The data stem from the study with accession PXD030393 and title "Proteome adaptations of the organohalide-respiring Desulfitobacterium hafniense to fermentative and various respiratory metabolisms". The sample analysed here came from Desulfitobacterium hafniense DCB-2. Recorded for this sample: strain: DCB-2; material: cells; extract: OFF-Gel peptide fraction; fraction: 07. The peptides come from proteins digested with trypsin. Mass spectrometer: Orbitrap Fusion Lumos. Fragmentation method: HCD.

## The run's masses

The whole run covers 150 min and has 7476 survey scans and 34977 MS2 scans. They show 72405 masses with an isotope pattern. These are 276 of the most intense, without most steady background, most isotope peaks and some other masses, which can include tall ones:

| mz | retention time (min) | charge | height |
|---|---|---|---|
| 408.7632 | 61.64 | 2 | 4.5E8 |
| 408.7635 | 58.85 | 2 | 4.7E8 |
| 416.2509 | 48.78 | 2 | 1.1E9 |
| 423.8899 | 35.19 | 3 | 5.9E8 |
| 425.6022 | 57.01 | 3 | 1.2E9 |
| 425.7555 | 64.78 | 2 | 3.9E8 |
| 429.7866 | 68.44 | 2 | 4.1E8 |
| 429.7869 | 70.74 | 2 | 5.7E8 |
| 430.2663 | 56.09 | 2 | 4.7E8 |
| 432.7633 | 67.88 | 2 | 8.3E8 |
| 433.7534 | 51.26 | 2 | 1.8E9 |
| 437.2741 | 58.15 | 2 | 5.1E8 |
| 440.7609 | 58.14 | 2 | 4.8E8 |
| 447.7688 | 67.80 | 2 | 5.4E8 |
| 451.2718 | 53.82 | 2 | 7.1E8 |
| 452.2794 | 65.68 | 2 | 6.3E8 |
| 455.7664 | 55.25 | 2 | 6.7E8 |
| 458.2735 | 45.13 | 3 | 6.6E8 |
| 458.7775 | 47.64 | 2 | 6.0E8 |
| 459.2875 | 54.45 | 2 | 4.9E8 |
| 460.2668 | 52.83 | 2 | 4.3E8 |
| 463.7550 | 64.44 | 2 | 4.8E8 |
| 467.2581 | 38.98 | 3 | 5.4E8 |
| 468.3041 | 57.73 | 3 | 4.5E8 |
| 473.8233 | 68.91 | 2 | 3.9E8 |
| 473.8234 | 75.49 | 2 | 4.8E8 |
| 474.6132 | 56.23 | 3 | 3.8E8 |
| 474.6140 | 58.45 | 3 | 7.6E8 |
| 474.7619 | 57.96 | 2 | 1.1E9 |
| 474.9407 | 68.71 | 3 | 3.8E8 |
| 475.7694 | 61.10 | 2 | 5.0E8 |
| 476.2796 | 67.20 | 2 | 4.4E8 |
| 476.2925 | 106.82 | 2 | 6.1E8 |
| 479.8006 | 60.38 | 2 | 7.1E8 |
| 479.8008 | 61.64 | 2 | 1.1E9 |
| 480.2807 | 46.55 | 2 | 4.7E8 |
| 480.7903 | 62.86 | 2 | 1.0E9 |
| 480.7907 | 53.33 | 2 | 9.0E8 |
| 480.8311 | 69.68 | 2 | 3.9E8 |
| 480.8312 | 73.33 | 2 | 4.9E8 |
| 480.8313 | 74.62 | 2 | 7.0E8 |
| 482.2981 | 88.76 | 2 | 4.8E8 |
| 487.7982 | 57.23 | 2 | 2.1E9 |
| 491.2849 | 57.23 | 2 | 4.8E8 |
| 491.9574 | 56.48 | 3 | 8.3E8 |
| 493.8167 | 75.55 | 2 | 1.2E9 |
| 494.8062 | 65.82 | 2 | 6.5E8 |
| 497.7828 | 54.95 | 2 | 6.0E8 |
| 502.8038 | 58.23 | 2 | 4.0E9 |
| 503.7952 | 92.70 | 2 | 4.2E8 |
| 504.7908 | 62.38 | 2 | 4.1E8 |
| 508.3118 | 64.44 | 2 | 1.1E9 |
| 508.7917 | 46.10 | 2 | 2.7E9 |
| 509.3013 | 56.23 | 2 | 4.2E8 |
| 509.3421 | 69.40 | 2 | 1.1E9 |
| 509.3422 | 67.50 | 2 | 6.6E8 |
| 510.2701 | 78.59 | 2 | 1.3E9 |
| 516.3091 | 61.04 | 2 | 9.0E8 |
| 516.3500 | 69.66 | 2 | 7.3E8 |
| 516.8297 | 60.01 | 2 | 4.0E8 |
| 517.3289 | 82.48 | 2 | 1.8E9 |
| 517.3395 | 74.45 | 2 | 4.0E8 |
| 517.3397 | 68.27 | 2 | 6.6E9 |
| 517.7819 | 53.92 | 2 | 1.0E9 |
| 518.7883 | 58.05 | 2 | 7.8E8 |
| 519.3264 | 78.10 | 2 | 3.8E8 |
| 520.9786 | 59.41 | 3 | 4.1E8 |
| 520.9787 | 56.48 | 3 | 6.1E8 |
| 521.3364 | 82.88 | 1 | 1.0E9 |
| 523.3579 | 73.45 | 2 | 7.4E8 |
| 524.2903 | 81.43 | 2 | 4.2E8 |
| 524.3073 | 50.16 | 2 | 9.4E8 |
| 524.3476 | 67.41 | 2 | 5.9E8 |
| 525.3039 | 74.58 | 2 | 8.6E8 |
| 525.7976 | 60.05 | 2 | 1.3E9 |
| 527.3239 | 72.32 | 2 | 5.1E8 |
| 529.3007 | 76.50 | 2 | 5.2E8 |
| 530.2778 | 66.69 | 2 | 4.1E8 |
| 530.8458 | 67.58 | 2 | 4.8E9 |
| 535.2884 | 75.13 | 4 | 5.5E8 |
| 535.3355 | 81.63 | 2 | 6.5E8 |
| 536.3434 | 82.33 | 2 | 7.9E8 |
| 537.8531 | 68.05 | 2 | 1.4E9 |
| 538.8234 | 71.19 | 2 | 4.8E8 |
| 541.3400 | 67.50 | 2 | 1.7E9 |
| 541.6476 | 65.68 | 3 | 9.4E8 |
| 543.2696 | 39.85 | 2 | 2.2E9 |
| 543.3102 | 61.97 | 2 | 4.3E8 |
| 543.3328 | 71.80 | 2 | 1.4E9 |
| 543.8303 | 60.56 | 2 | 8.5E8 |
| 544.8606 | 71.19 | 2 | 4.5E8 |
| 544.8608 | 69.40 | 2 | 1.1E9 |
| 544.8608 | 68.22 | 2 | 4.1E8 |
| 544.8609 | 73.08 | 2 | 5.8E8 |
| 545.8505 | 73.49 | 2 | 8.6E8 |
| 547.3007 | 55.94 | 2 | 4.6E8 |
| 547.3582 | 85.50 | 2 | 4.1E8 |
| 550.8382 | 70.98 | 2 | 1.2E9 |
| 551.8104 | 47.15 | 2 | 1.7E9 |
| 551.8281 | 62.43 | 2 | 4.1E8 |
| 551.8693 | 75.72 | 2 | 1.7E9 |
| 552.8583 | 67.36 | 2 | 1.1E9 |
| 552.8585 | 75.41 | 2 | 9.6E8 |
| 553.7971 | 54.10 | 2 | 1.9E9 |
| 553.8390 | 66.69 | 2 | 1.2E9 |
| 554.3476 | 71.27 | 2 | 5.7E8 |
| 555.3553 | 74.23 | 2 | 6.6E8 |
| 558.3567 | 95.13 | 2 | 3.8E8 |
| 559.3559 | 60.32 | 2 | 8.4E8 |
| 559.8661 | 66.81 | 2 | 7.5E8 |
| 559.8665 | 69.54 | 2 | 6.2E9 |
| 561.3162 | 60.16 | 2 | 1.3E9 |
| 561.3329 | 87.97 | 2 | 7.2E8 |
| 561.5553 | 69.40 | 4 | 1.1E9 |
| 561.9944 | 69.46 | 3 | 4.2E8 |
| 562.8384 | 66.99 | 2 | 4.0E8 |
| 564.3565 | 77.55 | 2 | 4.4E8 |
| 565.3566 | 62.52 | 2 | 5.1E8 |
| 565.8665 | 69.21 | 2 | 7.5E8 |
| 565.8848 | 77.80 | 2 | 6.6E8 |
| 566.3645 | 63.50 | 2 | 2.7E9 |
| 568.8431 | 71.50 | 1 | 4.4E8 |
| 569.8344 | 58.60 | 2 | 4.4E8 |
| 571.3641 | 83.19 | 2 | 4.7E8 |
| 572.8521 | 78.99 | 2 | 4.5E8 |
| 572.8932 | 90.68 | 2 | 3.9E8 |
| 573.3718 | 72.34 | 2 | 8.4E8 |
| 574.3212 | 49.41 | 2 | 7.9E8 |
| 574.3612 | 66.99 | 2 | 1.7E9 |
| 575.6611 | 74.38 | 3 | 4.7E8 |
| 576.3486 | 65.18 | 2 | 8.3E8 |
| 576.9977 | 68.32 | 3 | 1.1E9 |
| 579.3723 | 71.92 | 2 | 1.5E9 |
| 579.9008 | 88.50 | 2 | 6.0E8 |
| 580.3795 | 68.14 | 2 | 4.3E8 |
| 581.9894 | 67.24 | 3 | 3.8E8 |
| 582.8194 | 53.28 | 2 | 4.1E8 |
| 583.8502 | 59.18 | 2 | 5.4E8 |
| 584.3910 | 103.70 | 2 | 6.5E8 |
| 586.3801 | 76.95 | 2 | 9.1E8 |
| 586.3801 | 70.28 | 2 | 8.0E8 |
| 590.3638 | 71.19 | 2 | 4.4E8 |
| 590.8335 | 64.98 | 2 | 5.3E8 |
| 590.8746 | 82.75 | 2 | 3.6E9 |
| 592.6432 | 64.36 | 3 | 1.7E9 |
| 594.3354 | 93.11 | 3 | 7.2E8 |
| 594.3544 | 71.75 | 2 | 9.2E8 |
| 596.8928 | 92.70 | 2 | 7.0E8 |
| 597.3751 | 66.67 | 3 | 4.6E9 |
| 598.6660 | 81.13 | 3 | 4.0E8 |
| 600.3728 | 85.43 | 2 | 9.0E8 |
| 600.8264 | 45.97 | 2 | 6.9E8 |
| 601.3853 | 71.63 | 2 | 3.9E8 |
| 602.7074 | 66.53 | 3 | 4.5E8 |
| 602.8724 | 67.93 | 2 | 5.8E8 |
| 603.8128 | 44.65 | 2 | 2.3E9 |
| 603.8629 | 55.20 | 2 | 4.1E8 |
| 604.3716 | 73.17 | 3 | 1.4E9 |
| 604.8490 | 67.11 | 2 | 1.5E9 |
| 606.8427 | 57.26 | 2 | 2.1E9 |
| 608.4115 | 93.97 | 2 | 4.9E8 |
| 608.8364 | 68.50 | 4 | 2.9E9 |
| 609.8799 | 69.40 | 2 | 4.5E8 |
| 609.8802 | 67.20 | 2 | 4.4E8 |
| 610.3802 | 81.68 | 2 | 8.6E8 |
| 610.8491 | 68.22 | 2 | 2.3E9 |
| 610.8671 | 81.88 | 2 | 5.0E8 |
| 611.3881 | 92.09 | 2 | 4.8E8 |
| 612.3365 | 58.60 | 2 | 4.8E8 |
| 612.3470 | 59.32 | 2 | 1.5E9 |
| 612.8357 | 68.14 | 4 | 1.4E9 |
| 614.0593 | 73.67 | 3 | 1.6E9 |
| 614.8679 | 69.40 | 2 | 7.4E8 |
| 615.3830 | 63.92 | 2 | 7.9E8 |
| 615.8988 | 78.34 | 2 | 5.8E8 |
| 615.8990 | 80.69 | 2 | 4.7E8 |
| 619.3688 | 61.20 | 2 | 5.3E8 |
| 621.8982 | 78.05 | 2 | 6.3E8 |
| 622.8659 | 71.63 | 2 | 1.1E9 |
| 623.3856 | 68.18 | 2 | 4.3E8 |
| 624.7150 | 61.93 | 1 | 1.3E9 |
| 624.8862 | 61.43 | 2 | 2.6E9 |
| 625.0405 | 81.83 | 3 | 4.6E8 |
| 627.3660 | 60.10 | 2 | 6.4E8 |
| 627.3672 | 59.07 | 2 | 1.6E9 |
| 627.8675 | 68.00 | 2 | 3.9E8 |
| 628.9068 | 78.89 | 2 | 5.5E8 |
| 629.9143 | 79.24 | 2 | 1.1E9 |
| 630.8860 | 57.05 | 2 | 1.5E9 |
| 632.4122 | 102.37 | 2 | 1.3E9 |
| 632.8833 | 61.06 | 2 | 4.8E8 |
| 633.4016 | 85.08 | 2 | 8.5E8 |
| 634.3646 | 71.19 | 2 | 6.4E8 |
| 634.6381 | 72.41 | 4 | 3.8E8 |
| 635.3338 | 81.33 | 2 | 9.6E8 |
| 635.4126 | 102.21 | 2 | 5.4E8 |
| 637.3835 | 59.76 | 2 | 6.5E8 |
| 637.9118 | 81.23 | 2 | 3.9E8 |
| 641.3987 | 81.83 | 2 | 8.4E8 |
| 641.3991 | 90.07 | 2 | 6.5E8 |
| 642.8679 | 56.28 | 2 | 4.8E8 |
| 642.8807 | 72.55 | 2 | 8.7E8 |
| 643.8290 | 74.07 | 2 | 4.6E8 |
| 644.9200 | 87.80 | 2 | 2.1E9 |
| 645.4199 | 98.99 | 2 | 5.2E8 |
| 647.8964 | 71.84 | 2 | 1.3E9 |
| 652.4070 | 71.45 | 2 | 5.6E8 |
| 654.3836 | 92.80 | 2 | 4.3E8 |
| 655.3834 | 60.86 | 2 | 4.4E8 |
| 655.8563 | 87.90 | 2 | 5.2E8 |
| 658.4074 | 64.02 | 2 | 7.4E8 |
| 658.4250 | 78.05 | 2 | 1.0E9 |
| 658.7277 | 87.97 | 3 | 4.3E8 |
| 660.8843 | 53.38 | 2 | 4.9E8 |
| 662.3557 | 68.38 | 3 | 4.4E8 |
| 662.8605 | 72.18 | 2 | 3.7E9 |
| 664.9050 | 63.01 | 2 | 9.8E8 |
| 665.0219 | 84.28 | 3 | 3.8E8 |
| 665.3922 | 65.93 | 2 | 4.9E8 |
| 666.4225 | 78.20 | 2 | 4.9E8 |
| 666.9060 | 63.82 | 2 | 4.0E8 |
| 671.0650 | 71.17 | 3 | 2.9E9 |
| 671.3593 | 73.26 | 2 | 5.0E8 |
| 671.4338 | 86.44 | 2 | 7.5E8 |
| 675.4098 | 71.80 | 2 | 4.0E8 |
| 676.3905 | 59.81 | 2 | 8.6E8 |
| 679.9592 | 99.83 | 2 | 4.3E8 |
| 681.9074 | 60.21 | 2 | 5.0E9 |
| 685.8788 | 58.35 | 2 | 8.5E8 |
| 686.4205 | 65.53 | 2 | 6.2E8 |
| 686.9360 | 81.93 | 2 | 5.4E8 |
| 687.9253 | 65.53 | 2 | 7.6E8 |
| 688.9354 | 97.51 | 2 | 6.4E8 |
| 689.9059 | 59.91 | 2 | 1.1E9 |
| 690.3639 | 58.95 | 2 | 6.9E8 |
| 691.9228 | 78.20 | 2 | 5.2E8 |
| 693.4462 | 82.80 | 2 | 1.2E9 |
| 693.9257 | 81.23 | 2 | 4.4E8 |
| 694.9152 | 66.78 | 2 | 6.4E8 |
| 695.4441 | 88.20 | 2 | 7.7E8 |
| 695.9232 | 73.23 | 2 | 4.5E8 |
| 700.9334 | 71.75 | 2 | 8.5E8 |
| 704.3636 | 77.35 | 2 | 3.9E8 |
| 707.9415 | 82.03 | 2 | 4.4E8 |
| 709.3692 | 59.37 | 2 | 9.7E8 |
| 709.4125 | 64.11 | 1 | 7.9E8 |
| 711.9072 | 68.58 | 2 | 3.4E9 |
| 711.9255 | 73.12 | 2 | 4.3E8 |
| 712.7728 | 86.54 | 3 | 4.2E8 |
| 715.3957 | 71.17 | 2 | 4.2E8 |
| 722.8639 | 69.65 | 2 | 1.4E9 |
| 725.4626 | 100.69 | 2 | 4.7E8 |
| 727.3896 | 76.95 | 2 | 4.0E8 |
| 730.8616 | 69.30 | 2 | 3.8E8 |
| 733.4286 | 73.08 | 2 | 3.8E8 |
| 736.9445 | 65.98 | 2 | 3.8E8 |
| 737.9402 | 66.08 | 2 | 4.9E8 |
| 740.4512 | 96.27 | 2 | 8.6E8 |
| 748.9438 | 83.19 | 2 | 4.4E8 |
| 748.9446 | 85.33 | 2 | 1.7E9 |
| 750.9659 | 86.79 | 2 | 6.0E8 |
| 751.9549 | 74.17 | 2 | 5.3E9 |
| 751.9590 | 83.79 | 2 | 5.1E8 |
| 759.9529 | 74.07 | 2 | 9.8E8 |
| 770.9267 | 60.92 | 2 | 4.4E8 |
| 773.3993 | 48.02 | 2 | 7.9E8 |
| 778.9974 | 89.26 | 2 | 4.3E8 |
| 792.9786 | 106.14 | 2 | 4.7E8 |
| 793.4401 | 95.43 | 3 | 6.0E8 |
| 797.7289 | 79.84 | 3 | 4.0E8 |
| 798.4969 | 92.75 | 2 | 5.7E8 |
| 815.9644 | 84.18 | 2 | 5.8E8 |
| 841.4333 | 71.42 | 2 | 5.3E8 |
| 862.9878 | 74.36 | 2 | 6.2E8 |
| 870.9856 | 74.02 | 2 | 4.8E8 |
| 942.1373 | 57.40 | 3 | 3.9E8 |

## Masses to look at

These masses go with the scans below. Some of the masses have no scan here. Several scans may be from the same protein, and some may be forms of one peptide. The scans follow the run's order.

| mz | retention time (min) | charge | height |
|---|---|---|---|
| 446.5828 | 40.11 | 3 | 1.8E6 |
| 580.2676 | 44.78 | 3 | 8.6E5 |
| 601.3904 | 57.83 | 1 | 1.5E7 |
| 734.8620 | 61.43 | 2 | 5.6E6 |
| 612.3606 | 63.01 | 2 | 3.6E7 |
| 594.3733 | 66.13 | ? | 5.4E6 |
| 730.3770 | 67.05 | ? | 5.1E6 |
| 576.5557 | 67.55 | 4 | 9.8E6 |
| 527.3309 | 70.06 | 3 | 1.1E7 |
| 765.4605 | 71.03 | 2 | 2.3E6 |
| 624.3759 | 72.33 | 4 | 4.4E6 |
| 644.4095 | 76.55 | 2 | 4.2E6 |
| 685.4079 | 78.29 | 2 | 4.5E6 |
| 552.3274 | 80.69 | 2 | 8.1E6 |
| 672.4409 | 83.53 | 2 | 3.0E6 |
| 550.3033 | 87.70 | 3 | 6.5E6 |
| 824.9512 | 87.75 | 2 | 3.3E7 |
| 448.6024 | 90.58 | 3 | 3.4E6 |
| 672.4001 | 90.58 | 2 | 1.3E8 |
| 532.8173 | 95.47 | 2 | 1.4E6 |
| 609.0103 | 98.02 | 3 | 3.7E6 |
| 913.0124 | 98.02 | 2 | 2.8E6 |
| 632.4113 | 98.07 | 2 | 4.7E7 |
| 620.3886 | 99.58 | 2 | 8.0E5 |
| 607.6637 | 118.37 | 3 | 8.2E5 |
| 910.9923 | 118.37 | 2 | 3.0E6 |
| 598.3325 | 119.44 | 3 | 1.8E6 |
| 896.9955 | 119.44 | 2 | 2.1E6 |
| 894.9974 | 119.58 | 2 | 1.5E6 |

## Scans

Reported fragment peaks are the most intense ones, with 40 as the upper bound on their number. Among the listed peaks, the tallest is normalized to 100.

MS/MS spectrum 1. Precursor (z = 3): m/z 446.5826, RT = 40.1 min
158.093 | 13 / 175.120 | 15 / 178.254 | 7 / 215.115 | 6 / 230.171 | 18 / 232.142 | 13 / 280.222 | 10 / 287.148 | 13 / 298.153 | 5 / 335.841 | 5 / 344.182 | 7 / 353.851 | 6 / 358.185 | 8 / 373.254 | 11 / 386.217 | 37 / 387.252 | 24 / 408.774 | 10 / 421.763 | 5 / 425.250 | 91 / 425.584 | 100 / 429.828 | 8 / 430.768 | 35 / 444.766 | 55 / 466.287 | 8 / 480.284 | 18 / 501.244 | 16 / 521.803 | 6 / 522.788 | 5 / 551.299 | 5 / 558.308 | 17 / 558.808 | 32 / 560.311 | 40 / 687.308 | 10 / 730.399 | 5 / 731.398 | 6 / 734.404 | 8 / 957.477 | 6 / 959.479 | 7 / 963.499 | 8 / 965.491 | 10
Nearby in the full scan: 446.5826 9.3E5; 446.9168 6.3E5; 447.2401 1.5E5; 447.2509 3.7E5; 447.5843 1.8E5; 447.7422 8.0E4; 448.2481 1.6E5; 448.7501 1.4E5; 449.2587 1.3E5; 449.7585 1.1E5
Proposed peptide: (+229.16)-K(+229.16)ADDAM(+15.99)GR - confident, 99%
Ion assignments:
y1-NH3: 158.093
y1: 175.120
y2-NH3: 215.115
intact tag: 230.171
y2: 232.142
y4-CH4SO: 386.217
b3²⁺: 387.252
prec-CH4SO³⁺: 425.250
prec-CH4SO³⁺ isotope: 425.584
b4²⁺: 444.766
b5²⁺: 480.284
y5-CH4SO: 501.244
y7-CH4SO: 687.308

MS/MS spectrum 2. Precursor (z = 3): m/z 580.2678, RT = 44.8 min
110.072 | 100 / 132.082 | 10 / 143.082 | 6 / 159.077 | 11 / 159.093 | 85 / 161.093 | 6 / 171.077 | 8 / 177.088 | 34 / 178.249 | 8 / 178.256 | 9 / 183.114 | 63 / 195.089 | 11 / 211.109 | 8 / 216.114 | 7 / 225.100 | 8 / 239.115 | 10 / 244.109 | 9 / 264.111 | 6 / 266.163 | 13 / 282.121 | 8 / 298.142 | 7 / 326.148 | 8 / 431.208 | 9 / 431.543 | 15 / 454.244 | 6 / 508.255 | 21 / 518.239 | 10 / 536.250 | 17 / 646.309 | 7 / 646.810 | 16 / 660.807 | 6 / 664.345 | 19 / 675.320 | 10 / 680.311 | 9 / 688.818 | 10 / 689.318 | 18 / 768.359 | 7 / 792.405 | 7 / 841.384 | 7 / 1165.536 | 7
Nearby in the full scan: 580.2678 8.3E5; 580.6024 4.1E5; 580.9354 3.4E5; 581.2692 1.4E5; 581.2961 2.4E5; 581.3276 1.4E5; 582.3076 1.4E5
Proposed peptide: no reliable match

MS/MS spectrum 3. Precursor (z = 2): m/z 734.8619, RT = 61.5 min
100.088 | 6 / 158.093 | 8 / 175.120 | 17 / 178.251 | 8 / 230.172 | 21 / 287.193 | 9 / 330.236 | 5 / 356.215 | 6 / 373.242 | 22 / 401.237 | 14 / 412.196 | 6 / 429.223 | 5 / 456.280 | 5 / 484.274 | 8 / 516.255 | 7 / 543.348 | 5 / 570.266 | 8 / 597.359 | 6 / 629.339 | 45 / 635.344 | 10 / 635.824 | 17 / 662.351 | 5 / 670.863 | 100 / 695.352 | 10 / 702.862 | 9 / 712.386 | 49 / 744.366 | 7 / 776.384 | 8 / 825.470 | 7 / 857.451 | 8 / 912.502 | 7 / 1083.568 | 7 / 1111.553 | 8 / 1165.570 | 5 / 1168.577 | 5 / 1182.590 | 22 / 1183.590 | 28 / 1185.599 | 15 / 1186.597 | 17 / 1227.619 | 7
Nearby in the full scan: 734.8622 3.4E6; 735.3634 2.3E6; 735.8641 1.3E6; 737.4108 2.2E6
Proposed peptide: (+229.16)-GNM(+15.99)LDLSGGGM(+15.99)R - probable, 90%
Ion assignments:
y1-NH3: 158.093
y1: 175.120
intact tag: 230.172
b1: 287.193
a2: 373.242
b2: 401.237
y5-CH4SO: 429.223
b3-CH4SO: 484.274
y6-CH4SO: 516.255
b4-CH4SO: 597.359
y7-CH4SO: 629.339
prec-CH4SO²⁺: 702.862
b5-CH4SO: 712.386
y8-CH4SO: 744.366
b5: 776.384
b6-CH4SO: 825.470
y9-CH4SO: 857.451
b7-CH4SO: 912.502
b10-CH4SO: 1083.568

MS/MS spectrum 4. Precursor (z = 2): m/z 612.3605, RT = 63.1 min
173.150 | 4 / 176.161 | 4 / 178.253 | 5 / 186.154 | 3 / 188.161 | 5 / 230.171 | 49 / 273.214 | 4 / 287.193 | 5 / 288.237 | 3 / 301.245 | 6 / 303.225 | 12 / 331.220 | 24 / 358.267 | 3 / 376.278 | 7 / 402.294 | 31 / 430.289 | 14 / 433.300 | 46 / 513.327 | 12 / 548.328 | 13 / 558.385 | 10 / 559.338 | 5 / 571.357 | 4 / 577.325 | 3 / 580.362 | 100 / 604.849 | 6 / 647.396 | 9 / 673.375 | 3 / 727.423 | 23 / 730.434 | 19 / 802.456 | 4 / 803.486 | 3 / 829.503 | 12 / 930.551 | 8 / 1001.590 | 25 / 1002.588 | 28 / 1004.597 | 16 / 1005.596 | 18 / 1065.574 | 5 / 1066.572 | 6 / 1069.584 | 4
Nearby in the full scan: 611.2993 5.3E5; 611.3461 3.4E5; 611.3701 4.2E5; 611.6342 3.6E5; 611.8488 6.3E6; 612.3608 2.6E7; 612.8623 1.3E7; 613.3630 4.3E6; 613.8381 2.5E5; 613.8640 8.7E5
Proposed peptide: (+229.16)-TVM(+15.99)VDGK(+229.16) - confident, 99%
Ion assignments:
intact tag: 230.171
a1: 303.225
b1: 331.220
y1-H2O: 358.267
y1: 376.278
a2: 402.294
b2: 430.289
y2: 433.300
b3-CH4SO: 513.327
y3: 548.328
b3: 577.325
prec-CH4SO²⁺: 580.362
y4: 647.396
b5-CH4SO: 727.423
y5-CH4SO: 730.434
y6-CH4SO: 829.503

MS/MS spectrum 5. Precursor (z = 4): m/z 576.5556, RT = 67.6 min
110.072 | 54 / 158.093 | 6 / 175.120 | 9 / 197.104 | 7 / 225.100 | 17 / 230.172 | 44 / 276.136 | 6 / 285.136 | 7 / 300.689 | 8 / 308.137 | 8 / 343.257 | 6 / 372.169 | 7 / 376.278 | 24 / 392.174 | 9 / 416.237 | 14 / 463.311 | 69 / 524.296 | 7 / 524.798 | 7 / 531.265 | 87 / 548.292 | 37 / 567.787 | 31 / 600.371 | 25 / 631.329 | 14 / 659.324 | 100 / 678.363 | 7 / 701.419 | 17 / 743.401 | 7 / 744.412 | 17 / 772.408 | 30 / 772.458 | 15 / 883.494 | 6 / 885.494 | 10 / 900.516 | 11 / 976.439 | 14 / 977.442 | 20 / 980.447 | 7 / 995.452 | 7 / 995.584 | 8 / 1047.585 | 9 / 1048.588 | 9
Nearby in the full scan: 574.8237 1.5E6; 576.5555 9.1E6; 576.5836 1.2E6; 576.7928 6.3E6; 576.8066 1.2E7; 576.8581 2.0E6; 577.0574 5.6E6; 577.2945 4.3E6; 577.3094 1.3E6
Proposed peptide: (+229.16)-GEDQILM(+15.99)SHFQATHSK(+229.16) - confident, 99%
Ion assignments:
imm H: 110.072
internal SH-CO: 197.104
internal SH: 225.100
intact tag: 230.172
internal FQ: 276.136
internal HF: 285.136
y3²⁺: 300.689
internal SHF: 372.169
y1: 376.278
b2: 416.237
y2: 463.311
y7²⁺: 524.296
y7²⁺ isotope: 524.798
b3: 531.265
y3: 600.371
a4: 631.329
b4: 659.324
y4: 701.419
a5: 744.412
b5: 772.408
y5: 772.458
y6-NH3: 883.494
b6: 885.494
y6: 900.516
y7: 1047.585
y7 isotope: 1048.588

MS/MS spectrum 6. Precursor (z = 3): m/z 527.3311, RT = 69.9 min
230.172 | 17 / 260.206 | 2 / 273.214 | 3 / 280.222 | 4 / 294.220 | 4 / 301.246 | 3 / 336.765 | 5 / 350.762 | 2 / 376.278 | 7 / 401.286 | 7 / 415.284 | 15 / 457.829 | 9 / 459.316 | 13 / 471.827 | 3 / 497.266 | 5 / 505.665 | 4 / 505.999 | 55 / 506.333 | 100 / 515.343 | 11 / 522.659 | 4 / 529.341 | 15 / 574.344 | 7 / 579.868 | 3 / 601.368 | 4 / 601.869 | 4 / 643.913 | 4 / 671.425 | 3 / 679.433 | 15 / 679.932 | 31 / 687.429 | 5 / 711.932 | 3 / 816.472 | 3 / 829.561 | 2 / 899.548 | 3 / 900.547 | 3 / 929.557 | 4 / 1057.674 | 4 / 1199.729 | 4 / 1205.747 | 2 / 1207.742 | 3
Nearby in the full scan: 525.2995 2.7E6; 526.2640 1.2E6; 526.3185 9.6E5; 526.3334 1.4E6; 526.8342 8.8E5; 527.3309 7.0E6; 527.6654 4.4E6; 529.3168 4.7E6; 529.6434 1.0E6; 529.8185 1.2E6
Proposed peptide: (+229.16)-K(+229.16)LEIDM(+15.99)K(+229.16) - probable, 90%
Ion assignments:
intact tag: 230.172
b1²⁺: 294.220
b2²⁺: 350.762
y1: 376.278
b3²⁺: 415.284
y2-CH4SO: 459.316
b4²⁺: 471.827
prec-CH4SO³⁺: 505.999
prec-CH4SO³⁺ isotope: 506.333
b5²⁺: 529.341
y3-CH4SO: 574.344
y4-CH4SO: 687.429
y5-CH4SO: 816.472
b3: 829.561
y6-CH4SO: 929.557
b5: 1057.674

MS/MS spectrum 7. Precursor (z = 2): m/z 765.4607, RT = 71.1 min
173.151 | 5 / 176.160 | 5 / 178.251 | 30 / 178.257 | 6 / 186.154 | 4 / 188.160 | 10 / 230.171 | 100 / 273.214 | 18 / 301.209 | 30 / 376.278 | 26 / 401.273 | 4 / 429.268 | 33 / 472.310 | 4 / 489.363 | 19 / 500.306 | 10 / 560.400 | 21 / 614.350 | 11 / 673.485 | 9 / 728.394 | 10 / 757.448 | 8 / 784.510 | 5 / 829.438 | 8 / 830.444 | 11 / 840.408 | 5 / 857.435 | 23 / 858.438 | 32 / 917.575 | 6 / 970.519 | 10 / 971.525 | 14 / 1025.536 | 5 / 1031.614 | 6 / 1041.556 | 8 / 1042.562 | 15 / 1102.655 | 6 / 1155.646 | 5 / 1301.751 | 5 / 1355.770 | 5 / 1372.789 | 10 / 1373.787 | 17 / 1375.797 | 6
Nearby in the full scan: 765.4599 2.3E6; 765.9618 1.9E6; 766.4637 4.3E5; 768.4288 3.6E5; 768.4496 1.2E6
Proposed peptide: (+229.16)-AQANNEIALK(+229.16) - confident, 99%
Ion assignments:
intact tag: 230.171
a1: 273.214
b1: 301.209
y1: 376.278
a2: 401.273
b2: 429.268
a3: 472.310
y2: 489.363
b3: 500.306
y3: 560.400
b4: 614.350
y4: 673.485
b5: 728.394
y5-H2O: 784.510
a6: 829.438
b6-NH3: 840.408
b6: 857.435
b7: 970.519
b8: 1041.556

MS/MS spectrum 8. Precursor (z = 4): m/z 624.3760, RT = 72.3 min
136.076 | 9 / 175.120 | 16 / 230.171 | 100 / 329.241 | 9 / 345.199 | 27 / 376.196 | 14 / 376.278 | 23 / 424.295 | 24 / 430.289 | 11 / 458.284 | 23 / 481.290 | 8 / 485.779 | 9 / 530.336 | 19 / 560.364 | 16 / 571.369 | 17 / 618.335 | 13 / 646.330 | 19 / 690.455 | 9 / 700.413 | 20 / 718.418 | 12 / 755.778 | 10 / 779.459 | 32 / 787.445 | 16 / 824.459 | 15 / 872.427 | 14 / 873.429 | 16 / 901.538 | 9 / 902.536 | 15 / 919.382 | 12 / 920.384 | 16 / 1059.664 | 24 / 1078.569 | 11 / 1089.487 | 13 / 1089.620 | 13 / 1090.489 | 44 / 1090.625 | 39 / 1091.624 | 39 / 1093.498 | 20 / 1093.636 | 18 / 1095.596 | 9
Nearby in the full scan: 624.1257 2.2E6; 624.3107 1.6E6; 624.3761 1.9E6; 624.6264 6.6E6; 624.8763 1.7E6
Proposed peptide: (+229.16)-DLIESYQK(+229.16)PDNK(+229.16)K(+229.16) - confident, 99%
Ion assignments:
imm Y: 136.076
intact tag: 230.171
b1: 345.199
y1: 376.278
y3²⁺: 424.295
a2: 430.289
b2: 458.284
y5²⁺: 530.336
b3: 571.369
b4: 700.413
b8²⁺: 718.418
b5: 787.445
b10²⁺: 824.459
y5: 1059.664
b7: 1078.569

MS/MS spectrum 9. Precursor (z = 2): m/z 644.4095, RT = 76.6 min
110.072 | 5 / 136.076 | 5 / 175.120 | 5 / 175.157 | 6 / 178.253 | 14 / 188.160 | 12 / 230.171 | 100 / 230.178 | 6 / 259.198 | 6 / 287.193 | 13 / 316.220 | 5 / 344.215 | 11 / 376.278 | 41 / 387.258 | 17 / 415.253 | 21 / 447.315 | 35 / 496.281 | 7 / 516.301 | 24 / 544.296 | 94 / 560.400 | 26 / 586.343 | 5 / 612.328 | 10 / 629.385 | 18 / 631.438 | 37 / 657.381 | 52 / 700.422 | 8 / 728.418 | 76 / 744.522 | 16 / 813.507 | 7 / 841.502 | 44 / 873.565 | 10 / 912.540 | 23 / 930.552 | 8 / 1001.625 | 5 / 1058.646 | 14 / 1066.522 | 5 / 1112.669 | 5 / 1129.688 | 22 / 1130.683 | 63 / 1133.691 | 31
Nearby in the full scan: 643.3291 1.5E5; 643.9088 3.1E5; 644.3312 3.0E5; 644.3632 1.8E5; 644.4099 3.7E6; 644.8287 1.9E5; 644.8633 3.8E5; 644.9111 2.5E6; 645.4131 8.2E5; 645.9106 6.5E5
Proposed peptide: (+229.16)-GGAEIALAK(+229.16) - confident, 99%
Ion assignments:
intact tag: 230.171
a1: 259.198
b1: 287.193
y4²⁺: 316.220
b2: 344.215
y1: 376.278
a3: 387.258
b3: 415.253
y2: 447.315
a4: 516.301
b4: 544.296
y3: 560.400
a5: 629.385
y4: 631.438
b5: 657.381
a6: 700.422
b6: 728.418
y5: 744.522
a7: 813.507
b7: 841.502
y6: 873.565
b8: 912.540
y8: 1001.625

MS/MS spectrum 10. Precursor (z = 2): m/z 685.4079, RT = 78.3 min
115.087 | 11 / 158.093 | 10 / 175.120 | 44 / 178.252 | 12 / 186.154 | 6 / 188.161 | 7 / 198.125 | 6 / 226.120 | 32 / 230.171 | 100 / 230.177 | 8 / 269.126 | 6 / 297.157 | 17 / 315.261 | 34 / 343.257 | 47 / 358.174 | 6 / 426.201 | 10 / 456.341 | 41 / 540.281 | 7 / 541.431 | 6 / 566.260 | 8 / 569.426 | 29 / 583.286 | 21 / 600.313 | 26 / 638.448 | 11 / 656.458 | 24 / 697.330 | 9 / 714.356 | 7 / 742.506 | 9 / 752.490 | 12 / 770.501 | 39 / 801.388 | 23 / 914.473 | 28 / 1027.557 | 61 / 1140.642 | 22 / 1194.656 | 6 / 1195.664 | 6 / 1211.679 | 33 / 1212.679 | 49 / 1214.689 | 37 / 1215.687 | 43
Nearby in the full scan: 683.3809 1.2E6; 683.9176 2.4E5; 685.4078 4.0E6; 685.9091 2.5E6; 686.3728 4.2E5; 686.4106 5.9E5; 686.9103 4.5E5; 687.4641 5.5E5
Proposed peptide: (+229.16)-ILLSNPQAER - confident, 99%
Ion assignments:
y1-NH3: 158.093
y1: 175.120
internal PQ-CO: 198.125
internal PQ: 226.120
intact tag: 230.171
internal PQA: 297.157
a1: 315.261
b1: 343.257
y3-NH3: 358.174
internal PQAE: 426.201
b2: 456.341
a3: 541.431
b3: 569.426
y5-NH3: 583.286
y5: 600.313
b4-H2O: 638.448
b4: 656.458
y6-NH3: 697.330
y6: 714.356
a5: 742.506
b5-H2O: 752.490
b5: 770.501
y7: 801.388
y8: 914.473
y9: 1027.557

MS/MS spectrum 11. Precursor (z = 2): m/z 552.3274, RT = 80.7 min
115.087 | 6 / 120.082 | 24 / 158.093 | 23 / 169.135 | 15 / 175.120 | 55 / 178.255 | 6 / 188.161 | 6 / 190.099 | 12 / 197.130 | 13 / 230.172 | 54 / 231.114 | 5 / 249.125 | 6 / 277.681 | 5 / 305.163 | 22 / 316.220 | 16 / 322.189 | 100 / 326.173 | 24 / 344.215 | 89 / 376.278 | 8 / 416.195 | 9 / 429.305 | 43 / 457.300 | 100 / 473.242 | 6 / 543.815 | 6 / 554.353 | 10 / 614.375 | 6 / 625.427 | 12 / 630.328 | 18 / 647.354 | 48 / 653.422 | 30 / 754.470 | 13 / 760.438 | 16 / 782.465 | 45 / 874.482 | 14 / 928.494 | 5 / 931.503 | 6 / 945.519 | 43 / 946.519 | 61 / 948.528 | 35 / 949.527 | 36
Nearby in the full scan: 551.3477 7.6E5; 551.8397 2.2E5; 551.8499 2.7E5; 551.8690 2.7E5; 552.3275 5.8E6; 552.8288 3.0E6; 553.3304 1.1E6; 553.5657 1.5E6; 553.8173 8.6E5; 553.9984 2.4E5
Proposed peptide: (+229.16)-NIPVEFR - confident, 99%
Ion assignments:
imm F: 120.082
y1-NH3: 158.093
internal PV-CO: 169.135
y1: 175.120
internal PV: 197.130
intact tag: 230.172
y2-NH3: 305.163
a1: 316.220
y2: 322.189
internal PVE: 326.173
b1: 344.215
a2: 429.305
b2: 457.300
internal PVEF: 473.242
prec-NH3²⁺: 543.815
b3: 554.353
a4: 625.427
y5-NH3: 630.328
y5: 647.354
b4: 653.422
a5: 754.470
y6: 760.438
b5: 782.465

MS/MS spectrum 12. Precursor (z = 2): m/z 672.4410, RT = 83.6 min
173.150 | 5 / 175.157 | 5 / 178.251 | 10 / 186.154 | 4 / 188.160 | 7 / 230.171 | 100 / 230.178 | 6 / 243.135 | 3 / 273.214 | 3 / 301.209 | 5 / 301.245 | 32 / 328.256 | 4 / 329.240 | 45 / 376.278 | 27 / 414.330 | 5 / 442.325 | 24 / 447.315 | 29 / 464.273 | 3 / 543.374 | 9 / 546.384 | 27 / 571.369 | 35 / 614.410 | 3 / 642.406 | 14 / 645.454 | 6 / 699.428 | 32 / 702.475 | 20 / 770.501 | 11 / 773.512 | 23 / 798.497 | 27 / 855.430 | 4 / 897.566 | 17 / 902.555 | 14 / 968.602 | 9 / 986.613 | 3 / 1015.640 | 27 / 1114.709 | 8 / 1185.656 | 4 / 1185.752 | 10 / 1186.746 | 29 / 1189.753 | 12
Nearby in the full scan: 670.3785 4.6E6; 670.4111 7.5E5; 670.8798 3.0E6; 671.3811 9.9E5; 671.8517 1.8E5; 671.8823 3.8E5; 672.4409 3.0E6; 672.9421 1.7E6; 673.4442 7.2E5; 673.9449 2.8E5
Proposed peptide: (+229.16)-VLEAGVVAK(+229.16) - confident, 99%
Ion assignments:
intact tag: 230.171
internal LE: 243.135
a1: 301.245
b1: 329.240
y1: 376.278
a2: 414.330
b2: 442.325
y2: 447.315
a3: 543.374
y3: 546.384
b3: 571.369
a4: 614.410
b4: 642.406
y4: 645.454
b5: 699.428
y5: 702.475
a6: 770.501
y6: 773.512
b6: 798.497
b7: 897.566
y7: 902.555
b8: 968.602
y8: 1015.640

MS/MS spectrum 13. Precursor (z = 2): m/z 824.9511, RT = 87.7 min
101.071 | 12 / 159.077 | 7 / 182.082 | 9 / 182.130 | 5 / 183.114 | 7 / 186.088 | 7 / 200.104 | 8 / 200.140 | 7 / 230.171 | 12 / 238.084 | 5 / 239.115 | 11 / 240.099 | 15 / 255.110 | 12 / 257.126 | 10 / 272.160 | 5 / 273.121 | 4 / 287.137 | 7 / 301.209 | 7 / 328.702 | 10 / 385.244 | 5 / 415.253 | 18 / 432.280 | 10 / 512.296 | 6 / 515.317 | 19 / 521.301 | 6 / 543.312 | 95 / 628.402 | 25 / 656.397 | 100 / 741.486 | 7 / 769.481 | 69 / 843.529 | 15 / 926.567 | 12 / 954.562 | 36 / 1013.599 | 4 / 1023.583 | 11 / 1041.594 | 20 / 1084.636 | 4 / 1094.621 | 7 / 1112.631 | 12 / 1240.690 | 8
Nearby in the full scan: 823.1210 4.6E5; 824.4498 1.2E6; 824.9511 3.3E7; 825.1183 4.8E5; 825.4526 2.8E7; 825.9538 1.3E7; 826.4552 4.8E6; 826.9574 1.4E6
Proposed peptide: (+229.16)-ANQILGQSAQQVY - confident, 99%
Ion assignments:
imm Q: 101.071
internal SA: 159.077
y1: 182.082
internal GQ: 186.088
internal AQ: 200.104
intact tag: 230.171
internal GQS-H2O: 255.110
internal QQ: 257.126
internal GQS: 273.121
internal QSA: 287.137
b1: 301.209
b2: 415.253
a3: 515.317
b3: 543.312
a4: 628.402
b4: 656.397
a5: 741.486
b5: 769.481
a7: 926.567
b7: 954.562
a8: 1013.599
b8-H2O: 1023.583
b8: 1041.594
a9: 1084.636
b9-H2O: 1094.621
b9: 1112.631
b10: 1240.690

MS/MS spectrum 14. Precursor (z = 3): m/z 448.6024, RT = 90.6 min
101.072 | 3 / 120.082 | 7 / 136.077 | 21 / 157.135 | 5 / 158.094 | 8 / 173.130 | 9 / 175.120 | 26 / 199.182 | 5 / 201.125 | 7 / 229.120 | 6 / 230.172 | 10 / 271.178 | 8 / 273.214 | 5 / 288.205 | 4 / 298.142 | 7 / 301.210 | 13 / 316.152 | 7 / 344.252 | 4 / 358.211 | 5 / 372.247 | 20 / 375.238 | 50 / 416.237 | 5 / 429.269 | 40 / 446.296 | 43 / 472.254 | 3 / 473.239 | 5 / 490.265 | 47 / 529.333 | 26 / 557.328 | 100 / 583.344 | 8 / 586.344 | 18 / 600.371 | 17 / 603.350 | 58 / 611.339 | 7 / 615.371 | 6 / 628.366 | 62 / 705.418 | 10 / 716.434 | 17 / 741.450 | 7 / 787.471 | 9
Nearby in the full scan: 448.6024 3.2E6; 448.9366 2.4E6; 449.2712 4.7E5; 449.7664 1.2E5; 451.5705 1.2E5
Proposed peptide: (+229.16)-AAGQALLDSLR - confident, 99%
Ion assignments:
imm Q: 101.072
y1-NH3: 158.094
internal SL-CO: 173.130
y1: 175.120
internal SL: 201.125
internal LD: 229.120
intact tag: 230.172
y2-NH3: 271.178
a1: 273.214
y2: 288.205
internal LDS-H2O: 298.142
b1: 301.210
internal LDS: 316.152
a2: 344.252
y3-NH3: 358.211
b2: 372.247
y3: 375.238
b3: 429.269
y4-H2O: 472.254
y4-NH3: 473.239
y4: 490.265
a4: 529.333
b4: 557.328
a5: 600.371
y5: 603.350
b5-NH3: 611.339
b5: 628.366
y6: 716.434
b6: 741.450
y7: 787.471

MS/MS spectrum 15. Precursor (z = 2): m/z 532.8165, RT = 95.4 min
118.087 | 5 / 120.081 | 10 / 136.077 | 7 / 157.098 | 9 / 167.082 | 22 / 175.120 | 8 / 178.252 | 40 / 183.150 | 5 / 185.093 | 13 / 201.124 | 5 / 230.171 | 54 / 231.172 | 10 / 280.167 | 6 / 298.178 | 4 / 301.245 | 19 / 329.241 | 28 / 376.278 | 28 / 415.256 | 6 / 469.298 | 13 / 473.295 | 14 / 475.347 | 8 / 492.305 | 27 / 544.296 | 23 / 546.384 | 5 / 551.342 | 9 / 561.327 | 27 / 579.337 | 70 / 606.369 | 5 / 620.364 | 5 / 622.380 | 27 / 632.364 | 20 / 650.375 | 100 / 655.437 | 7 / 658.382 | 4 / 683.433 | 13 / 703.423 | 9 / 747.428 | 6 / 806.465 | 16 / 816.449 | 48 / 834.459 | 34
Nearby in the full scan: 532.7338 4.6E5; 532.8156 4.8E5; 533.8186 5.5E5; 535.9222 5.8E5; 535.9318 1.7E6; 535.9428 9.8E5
Proposed peptide: (+229.16)-VYSAPSLV - confident, 99%
Ion assignments:
y1: 118.087
imm Y: 136.077
internal PS-CO: 157.098
internal PS-H2O: 167.082
internal PS: 185.093
internal SL: 201.124
intact tag: 230.171
y2: 231.172
internal PSL-H2O: 280.167
internal PSL: 298.178
a1: 301.245
b1: 329.241
y4: 415.256
b2: 492.305
a3: 551.342
b3-H2O: 561.327
b3: 579.337
a4: 622.380
b4-H2O: 632.364
b4: 650.375
b5: 747.428
a6: 806.465
b6-H2O: 816.449
b6: 834.459

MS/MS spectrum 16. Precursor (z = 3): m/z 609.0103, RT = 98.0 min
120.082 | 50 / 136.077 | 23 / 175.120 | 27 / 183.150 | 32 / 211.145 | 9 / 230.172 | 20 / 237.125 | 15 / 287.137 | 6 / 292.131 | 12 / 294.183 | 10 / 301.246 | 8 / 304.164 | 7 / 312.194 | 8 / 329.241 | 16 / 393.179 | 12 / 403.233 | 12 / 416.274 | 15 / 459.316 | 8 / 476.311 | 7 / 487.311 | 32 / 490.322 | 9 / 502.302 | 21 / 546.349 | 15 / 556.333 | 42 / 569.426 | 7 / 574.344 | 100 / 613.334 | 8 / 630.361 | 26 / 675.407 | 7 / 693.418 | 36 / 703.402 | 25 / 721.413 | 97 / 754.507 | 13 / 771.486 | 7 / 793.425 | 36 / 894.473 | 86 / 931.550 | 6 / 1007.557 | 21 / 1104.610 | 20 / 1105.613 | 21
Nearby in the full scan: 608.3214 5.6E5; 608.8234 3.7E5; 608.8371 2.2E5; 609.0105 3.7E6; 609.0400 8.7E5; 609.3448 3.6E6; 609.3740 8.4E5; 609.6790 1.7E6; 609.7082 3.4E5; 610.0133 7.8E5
Proposed peptide: (+229.16)-VSASFPITYQVVER - confident, 99%
Ion assignments:
imm F: 120.082
imm Y: 136.077
y1: 175.120
internal PI-CO: 183.150
internal PI: 211.145
intact tag: 230.172
y2-NH3: 287.137
internal YQ: 292.131
internal PIT-H2O: 294.183
a1: 301.246
y2: 304.164
internal PIT: 312.194
b1: 329.241
internal TYQ: 393.179
y3: 403.233
b2: 416.274
a3: 459.316
b3: 487.311
y4: 502.302
a4: 546.349
b4-H2O: 556.333
b4: 574.344
y5-NH3: 613.334
y5: 630.361
a5: 693.418
b5-H2O: 703.402
b5: 721.413
y6: 793.425
y7: 894.473
b7: 931.550
y8: 1007.557
y9: 1104.610
y9 isotope: 1105.613

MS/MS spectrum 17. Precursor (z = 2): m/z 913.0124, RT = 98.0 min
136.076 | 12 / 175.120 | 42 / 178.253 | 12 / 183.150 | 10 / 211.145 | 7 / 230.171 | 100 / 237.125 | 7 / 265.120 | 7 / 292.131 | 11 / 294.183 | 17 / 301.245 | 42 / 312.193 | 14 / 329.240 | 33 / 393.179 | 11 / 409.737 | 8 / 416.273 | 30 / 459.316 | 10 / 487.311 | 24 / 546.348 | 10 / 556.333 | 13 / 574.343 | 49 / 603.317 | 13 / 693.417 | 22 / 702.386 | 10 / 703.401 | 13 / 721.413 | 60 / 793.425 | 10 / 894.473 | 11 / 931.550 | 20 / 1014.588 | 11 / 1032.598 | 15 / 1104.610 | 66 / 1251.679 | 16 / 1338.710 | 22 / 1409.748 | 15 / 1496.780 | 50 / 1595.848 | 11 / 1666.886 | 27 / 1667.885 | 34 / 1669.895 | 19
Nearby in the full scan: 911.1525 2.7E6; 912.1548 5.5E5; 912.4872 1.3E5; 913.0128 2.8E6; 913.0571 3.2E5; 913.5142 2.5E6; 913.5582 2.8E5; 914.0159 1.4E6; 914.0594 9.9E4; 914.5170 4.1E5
Same neutral mass as scan 16, in a different charge state and at about the same time. The peaks in common include that scan's b3, b4, b5, b7, y1, y6, y7 and y9.
Proposed peptide: (+229.16)-VSASFPITYQVVER - confident, 99%
Ion assignments:
imm Y: 136.076
y1: 175.120
internal PI-CO: 183.150
internal PI: 211.145
intact tag: 230.171
internal TY-CO: 237.125
internal TY: 265.120
internal YQ: 292.131
internal PIT-H2O: 294.183
a1: 301.245
internal PIT: 312.193
b1: 329.240
internal TYQ: 393.179
b2: 416.273
a3: 459.316
b3: 487.311
a4: 546.348
b4-H2O: 556.333
b4: 574.343
internal PITYQ: 603.317
a5: 693.417
internal PITYQV: 702.386
b5-H2O: 703.401
b5: 721.413
y6: 793.425
y7: 894.473
b7: 931.550
b8-H2O: 1014.588
b8: 1032.598
y9: 1104.610
y10: 1251.679
y11: 1338.710
y12: 1409.748
y13: 1496.780

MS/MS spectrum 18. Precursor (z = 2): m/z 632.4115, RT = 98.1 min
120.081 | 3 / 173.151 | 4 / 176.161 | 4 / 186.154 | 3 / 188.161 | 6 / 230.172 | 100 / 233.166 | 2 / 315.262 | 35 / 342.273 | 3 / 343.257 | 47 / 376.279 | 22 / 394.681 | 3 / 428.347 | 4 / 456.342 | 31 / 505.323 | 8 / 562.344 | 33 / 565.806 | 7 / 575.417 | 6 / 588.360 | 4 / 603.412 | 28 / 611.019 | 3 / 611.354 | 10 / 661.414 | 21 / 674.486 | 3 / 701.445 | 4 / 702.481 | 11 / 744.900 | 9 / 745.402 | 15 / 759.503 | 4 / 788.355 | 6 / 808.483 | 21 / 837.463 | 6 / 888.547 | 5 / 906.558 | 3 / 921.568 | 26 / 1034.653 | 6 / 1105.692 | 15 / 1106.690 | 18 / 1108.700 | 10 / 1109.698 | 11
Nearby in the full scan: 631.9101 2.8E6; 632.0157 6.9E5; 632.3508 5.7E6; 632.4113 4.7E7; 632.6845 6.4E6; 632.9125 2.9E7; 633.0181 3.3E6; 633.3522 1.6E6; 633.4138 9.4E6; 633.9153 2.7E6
Proposed peptide: (+229.16)-ILFVGEK(+229.16) - confident, 99%
Ion assignments:
imm F: 120.081
intact tag: 230.172
a1: 315.262
b1: 343.257
y1: 376.279
a2: 428.347
b2: 456.342
y2: 505.323
y3: 562.344
a3: 575.417
b3: 603.412
y4: 661.414
a4: 674.486
b4: 702.481
b5: 759.503
y5: 808.483
b6: 888.547
y6: 921.568

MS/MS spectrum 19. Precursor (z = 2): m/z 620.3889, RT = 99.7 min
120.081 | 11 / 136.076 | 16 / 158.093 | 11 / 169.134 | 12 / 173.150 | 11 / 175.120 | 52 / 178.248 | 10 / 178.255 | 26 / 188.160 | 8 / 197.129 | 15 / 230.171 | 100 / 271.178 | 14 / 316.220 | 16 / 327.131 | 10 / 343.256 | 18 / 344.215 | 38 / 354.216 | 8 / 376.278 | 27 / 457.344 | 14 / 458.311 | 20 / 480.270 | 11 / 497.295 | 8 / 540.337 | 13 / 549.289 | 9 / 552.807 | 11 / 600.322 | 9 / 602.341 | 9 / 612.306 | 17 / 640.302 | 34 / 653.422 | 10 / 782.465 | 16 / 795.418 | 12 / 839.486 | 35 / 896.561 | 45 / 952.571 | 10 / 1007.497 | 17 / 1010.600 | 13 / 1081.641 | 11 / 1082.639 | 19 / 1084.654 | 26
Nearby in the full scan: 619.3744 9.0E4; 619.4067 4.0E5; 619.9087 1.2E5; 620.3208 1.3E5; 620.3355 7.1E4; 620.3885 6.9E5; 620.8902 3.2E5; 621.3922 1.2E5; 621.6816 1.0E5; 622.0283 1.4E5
Proposed peptide: (+229.16)-NPVLEGLLR - confident, 99%
Ion assignments:
y1-NH3: 158.093
y1: 175.120
intact tag: 230.171
y2-NH3: 271.178
a1: 316.220
b1: 344.215
y4: 458.311
b3: 540.337
b4: 653.422
b5: 782.465
b6: 839.486
y8: 896.561
b7: 952.571

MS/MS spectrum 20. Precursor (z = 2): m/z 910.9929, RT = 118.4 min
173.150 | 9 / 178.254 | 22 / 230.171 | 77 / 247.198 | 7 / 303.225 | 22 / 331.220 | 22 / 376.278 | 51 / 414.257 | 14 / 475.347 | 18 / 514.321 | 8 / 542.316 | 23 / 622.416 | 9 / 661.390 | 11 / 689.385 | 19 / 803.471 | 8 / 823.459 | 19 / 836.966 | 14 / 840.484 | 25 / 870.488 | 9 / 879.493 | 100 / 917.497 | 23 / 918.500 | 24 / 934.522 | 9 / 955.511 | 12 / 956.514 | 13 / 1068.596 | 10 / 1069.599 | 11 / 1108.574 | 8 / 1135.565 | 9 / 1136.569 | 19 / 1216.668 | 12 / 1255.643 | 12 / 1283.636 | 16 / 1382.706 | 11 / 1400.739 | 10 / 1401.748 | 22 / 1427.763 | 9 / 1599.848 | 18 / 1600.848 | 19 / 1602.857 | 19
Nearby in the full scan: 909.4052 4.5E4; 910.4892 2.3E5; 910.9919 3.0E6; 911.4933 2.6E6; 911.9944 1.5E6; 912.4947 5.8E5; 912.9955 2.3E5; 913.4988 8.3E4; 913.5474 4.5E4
Proposed peptide: (+229.16)-TM(+15.99)QFLDW(+31.99)FVK(+229.16) - probable, 90%
Ion assignments:
intact tag: 230.171
a1: 303.225
b1: 331.220
y1: 376.278
b2-CH4SO: 414.257
y2: 475.347
b3-CH4SO: 542.316
y3: 622.416
b4-CH4SO: 689.385
y4-NH3: 823.459
y4: 840.484
b6-CH4SO: 917.497
b6-CH4SO isotope: 918.500
y5: 955.511
y5 isotope: 956.514
y6: 1068.596
y6 isotope: 1069.599
b7-CH4SO: 1135.565

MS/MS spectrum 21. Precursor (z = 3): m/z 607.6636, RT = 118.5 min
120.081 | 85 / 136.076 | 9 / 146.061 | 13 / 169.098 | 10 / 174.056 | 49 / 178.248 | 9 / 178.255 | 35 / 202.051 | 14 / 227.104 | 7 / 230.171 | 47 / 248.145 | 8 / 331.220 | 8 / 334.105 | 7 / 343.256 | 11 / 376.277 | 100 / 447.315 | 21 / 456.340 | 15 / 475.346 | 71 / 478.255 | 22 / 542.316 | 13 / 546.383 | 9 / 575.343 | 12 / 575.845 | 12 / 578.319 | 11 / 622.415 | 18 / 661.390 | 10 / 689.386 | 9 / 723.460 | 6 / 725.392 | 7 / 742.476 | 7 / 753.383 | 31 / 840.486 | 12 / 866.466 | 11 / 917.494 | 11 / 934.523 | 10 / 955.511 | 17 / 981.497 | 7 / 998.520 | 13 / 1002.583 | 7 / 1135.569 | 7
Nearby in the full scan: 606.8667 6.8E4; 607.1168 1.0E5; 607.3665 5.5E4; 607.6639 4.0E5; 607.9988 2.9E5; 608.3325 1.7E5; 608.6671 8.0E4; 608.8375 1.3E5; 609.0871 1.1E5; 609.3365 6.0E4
Same neutral mass as scan 20, at another charge and at about the same time. Shared peaks include that scan's b1, y1, y2, y3, y4 and y5.
Proposed peptide: (+229.16)-TM(+15.99)QFLDW(+31.99)FVK(+229.16) - probable, 90%
Ion assignments:
imm F: 120.081
intact tag: 230.171
b1: 331.220
internal DW(+31.99): 334.105
y1: 376.277
y2: 475.346
b2: 478.255
b3-CH4SO: 542.316
a3: 578.319
y3: 622.415
b4-CH4SO: 689.386
a4: 725.392
b4: 753.383
y4: 840.486
b5: 866.466
b6-CH4SO: 917.494
y5: 955.511
b6: 981.497
b7-CH4SO: 1135.569

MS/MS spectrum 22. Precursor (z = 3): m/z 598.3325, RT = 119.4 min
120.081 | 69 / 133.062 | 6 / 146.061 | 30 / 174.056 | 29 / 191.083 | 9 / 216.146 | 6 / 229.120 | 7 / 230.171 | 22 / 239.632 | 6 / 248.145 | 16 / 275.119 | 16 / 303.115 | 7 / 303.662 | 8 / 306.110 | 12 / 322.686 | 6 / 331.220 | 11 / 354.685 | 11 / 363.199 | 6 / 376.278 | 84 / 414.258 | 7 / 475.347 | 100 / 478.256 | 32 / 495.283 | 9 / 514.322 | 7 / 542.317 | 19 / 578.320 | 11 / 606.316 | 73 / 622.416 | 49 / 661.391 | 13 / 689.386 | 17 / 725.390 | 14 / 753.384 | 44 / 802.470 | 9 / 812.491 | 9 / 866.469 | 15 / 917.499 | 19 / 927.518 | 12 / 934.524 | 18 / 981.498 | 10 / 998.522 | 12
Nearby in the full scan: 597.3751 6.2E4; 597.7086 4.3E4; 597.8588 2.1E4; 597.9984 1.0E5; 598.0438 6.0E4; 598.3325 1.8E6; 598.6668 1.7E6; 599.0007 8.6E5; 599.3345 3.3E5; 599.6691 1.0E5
Compared with scan 21, this peptide measures about 27.99 Da lighter. Recurring here: scan 21's b1, b2, b4, b5, b6, y1, y2 and y3. Shifted by that mass: scan 21's y4 to 812.491, y5 to 927.518.
Proposed peptide: (+229.16)-TM(+15.99)QFLDW(+3.99)FVK(+229.16) - probable, 90%
Ion assignments:
imm F: 120.081
internal LD: 229.120
intact tag: 230.171
internal DW(+3.99): 306.110
b1: 331.220
y1: 376.278
b2-CH4SO: 414.258
y2: 475.347
b2: 478.256
b3-CH4SO: 542.317
a3: 578.320
b3: 606.316
y3: 622.416
b4-CH4SO: 689.386
a4: 725.390
b4: 753.384
b5-CH4SO: 802.470
y4: 812.491
b5: 866.469
b6-CH4SO: 917.499
y5: 927.518
b6: 981.498

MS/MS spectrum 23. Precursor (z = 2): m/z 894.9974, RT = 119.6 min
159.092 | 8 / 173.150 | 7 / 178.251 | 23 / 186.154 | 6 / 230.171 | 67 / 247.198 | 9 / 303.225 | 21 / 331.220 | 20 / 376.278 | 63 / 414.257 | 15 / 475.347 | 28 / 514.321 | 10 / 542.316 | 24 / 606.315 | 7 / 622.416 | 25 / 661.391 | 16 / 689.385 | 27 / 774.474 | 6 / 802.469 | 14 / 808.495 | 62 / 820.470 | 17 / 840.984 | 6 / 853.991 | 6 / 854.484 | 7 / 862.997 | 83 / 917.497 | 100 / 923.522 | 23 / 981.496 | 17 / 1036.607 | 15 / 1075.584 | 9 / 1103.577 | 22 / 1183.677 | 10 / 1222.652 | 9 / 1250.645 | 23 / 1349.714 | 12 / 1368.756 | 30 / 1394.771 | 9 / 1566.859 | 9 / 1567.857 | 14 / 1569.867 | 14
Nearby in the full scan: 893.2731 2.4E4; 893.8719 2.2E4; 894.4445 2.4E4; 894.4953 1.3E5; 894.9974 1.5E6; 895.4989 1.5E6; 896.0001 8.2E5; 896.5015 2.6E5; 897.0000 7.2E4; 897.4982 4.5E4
Compared with scan 22, the neutral mass is about 4.00 Da lighter. Recurring here: that scan's b1, b3, b6, y1, y2 and y3. Shifted by that mass: that scan's y4 to 808.495, y5 to 923.522.
Proposed peptide: (+229.16)-TM(+15.99)QFLDWFVK(+229.16) - confident, 99%
Ion assignments:
imm W: 159.092
intact tag: 230.171
a1: 303.225
b1: 331.220
y1: 376.278
b2-CH4SO: 414.257
y2: 475.347
b3-CH4SO: 542.316
b3: 606.315
y3: 622.416
b4-CH4SO: 689.385
b5-CH4SO: 802.469
y4: 808.495
prec-CH4SO²⁺: 862.997
b6-CH4SO: 917.497
y5: 923.522
b6: 981.496
y6: 1036.607
b7-CH4SO: 1103.577
y7: 1183.677
b8-CH4SO: 1250.645
b9-CH4SO: 1349.714
y9-CH4SO: 1394.771

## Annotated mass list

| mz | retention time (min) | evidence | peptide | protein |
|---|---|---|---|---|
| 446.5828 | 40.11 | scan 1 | (+229.16)-K(+229.16)ADDAM(+15.99)GR | Diguanylate cyclase and metal dependent phosphohydrolase (B8FWR8) |
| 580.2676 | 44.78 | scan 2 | no label | - |
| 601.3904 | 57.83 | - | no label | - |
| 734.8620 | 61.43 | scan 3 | (+229.16)-GNM(+15.99)LDLSGGGM(+15.99)R | Type IV pilus assembly PilZ (B8FTP8) |
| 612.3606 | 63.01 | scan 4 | (+229.16)-TVM(+15.99)VDGK(+229.16) | mtaD |
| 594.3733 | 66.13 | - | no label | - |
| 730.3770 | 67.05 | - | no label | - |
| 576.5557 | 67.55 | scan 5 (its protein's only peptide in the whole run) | (+229.16)-GEDQILM(+15.99)SHFQATHSK(+229.16) | Flagellar protein FliT (B8FTS8) (rests on one peptide) |
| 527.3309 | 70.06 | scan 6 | (+229.16)-K(+229.16)LEIDM(+15.99)K(+229.16) | Transcriptional regulator, MarR family (B8FU75) |
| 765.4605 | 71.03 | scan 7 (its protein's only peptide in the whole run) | (+229.16)-AQANNEIALK(+229.16) | Transposase (Q24PT3) (rests on one peptide) |
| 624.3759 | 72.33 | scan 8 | (+229.16)-DLIESYQK(+229.16)PDNK(+229.16)K(+229.16) | Transcriptional regulator, MarR family (B8FU75) |
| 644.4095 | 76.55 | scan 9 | (+229.16)-GGAEIALAK(+229.16) | Acyl-coenzyme A synthetase/AMP-(Fatty) acid ligase-like protein (B8FWY0) |
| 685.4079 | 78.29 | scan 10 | (+229.16)-ILLSNPQAER | Diguanylate cyclase and metal dependent phosphohydrolase (B8FWR8) |
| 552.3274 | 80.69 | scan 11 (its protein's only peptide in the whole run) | (+229.16)-NIPVEFR | MgtC/SapB transporter (B8FW57) (rests on one peptide) |
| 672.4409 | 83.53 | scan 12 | (+229.16)-VLEAGVVAK(+229.16) | Acyl-coenzyme A synthetase/AMP-(Fatty) acid ligase-like protein (B8FWY0) |
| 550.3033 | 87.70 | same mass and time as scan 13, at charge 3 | (+229.16)-ANQILGQSAQQVY | Adenosylcobinamide kinase (B8G2F4) |
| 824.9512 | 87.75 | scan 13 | (+229.16)-ANQILGQSAQQVY | Adenosylcobinamide kinase (B8G2F4) |
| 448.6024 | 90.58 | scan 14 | (+229.16)-AAGQALLDSLR | Adenosylcobinamide kinase (B8G2F4) |
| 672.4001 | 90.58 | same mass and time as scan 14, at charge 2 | (+229.16)-AAGQALLDSLR | Adenosylcobinamide kinase (B8G2F4) |
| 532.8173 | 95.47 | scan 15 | (+229.16)-VYSAPSLV | Ferritin (B8FST0) |
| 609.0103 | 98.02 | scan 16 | (+229.16)-VSASFPITYQVVER | Type IV pilus assembly PilZ (B8FTP8) |
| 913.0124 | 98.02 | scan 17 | (+229.16)-VSASFPITYQVVER | Type IV pilus assembly PilZ (B8FTP8) |
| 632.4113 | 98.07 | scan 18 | (+229.16)-ILFVGEK(+229.16) | mtaD |
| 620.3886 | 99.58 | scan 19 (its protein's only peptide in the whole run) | (+229.16)-NPVLEGLLR | 2-hydroxyglutaryl-CoA dehydratase D-component (B8FZT6) (rests on one peptide) |
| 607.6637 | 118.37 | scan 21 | (+229.16)-TM(+15.99)QFLDW(+31.99)FVK(+229.16) | Ferritin (B8FST0) |
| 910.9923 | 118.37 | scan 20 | (+229.16)-TM(+15.99)QFLDW(+31.99)FVK(+229.16) | Ferritin (B8FST0) |
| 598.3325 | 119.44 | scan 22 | (+229.16)-TM(+15.99)QFLDW(+3.99)FVK(+229.16) | Ferritin (B8FST0) |
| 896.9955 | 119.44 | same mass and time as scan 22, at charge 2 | (+229.16)-TM(+15.99)QFLDW(+3.99)FVK(+229.16) | Ferritin (B8FST0) |
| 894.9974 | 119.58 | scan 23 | (+229.16)-TM(+15.99)QFLDWFVK(+229.16) | Ferritin (B8FST0) |

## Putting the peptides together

- Scans 1 and 10: 2 peptides of Diguanylate cyclase and metal dependent phosphohydrolase (Dhaf_4565, B8FWR8). These scans cover residues 399-408 and 637-644 of its 833 residues.
- Scans 3, 16 and 17: 2 peptides of Type IV pilus assembly PilZ (Dhaf_4131, B8FTP8). These scans cover residues 105-118 and 127-138 of its 214 residues.
- Scans 4 and 18: 2 peptides of 5-methylthioadenosine/S-adenosylhomocysteine deaminase (mtaD, B8FRL9). These scans cover residues 32-38 and 394-400 of its 431 residues.
- Scans 6 and 8: 2 peptides of Transcriptional regulator, MarR family (Dhaf_2461, B8FU75). These scans cover residues 77-89 and 149-155 of its 157 residues.
- Scans 9 and 12: 2 peptides of Acyl-coenzyme A synthetase/AMP-(Fatty) acid ligase-like protein (Dhaf_0803, B8FWY0). These scans cover residues 2-10 and 45-53 of its 125 residues.
- Scans 13 and 14: 2 peptides of Adenosylcobinamide kinase (Dhaf_3286, B8G2F4). These scans cover residues 166-178 and 190-200 of its 204 residues.
- Scans 15, 20, 21, 22 and 23: 2 peptides of Ferritin (Dhaf_2260, B8FST0). These scans cover residues 116-125 and 162-169 of its 170 residues.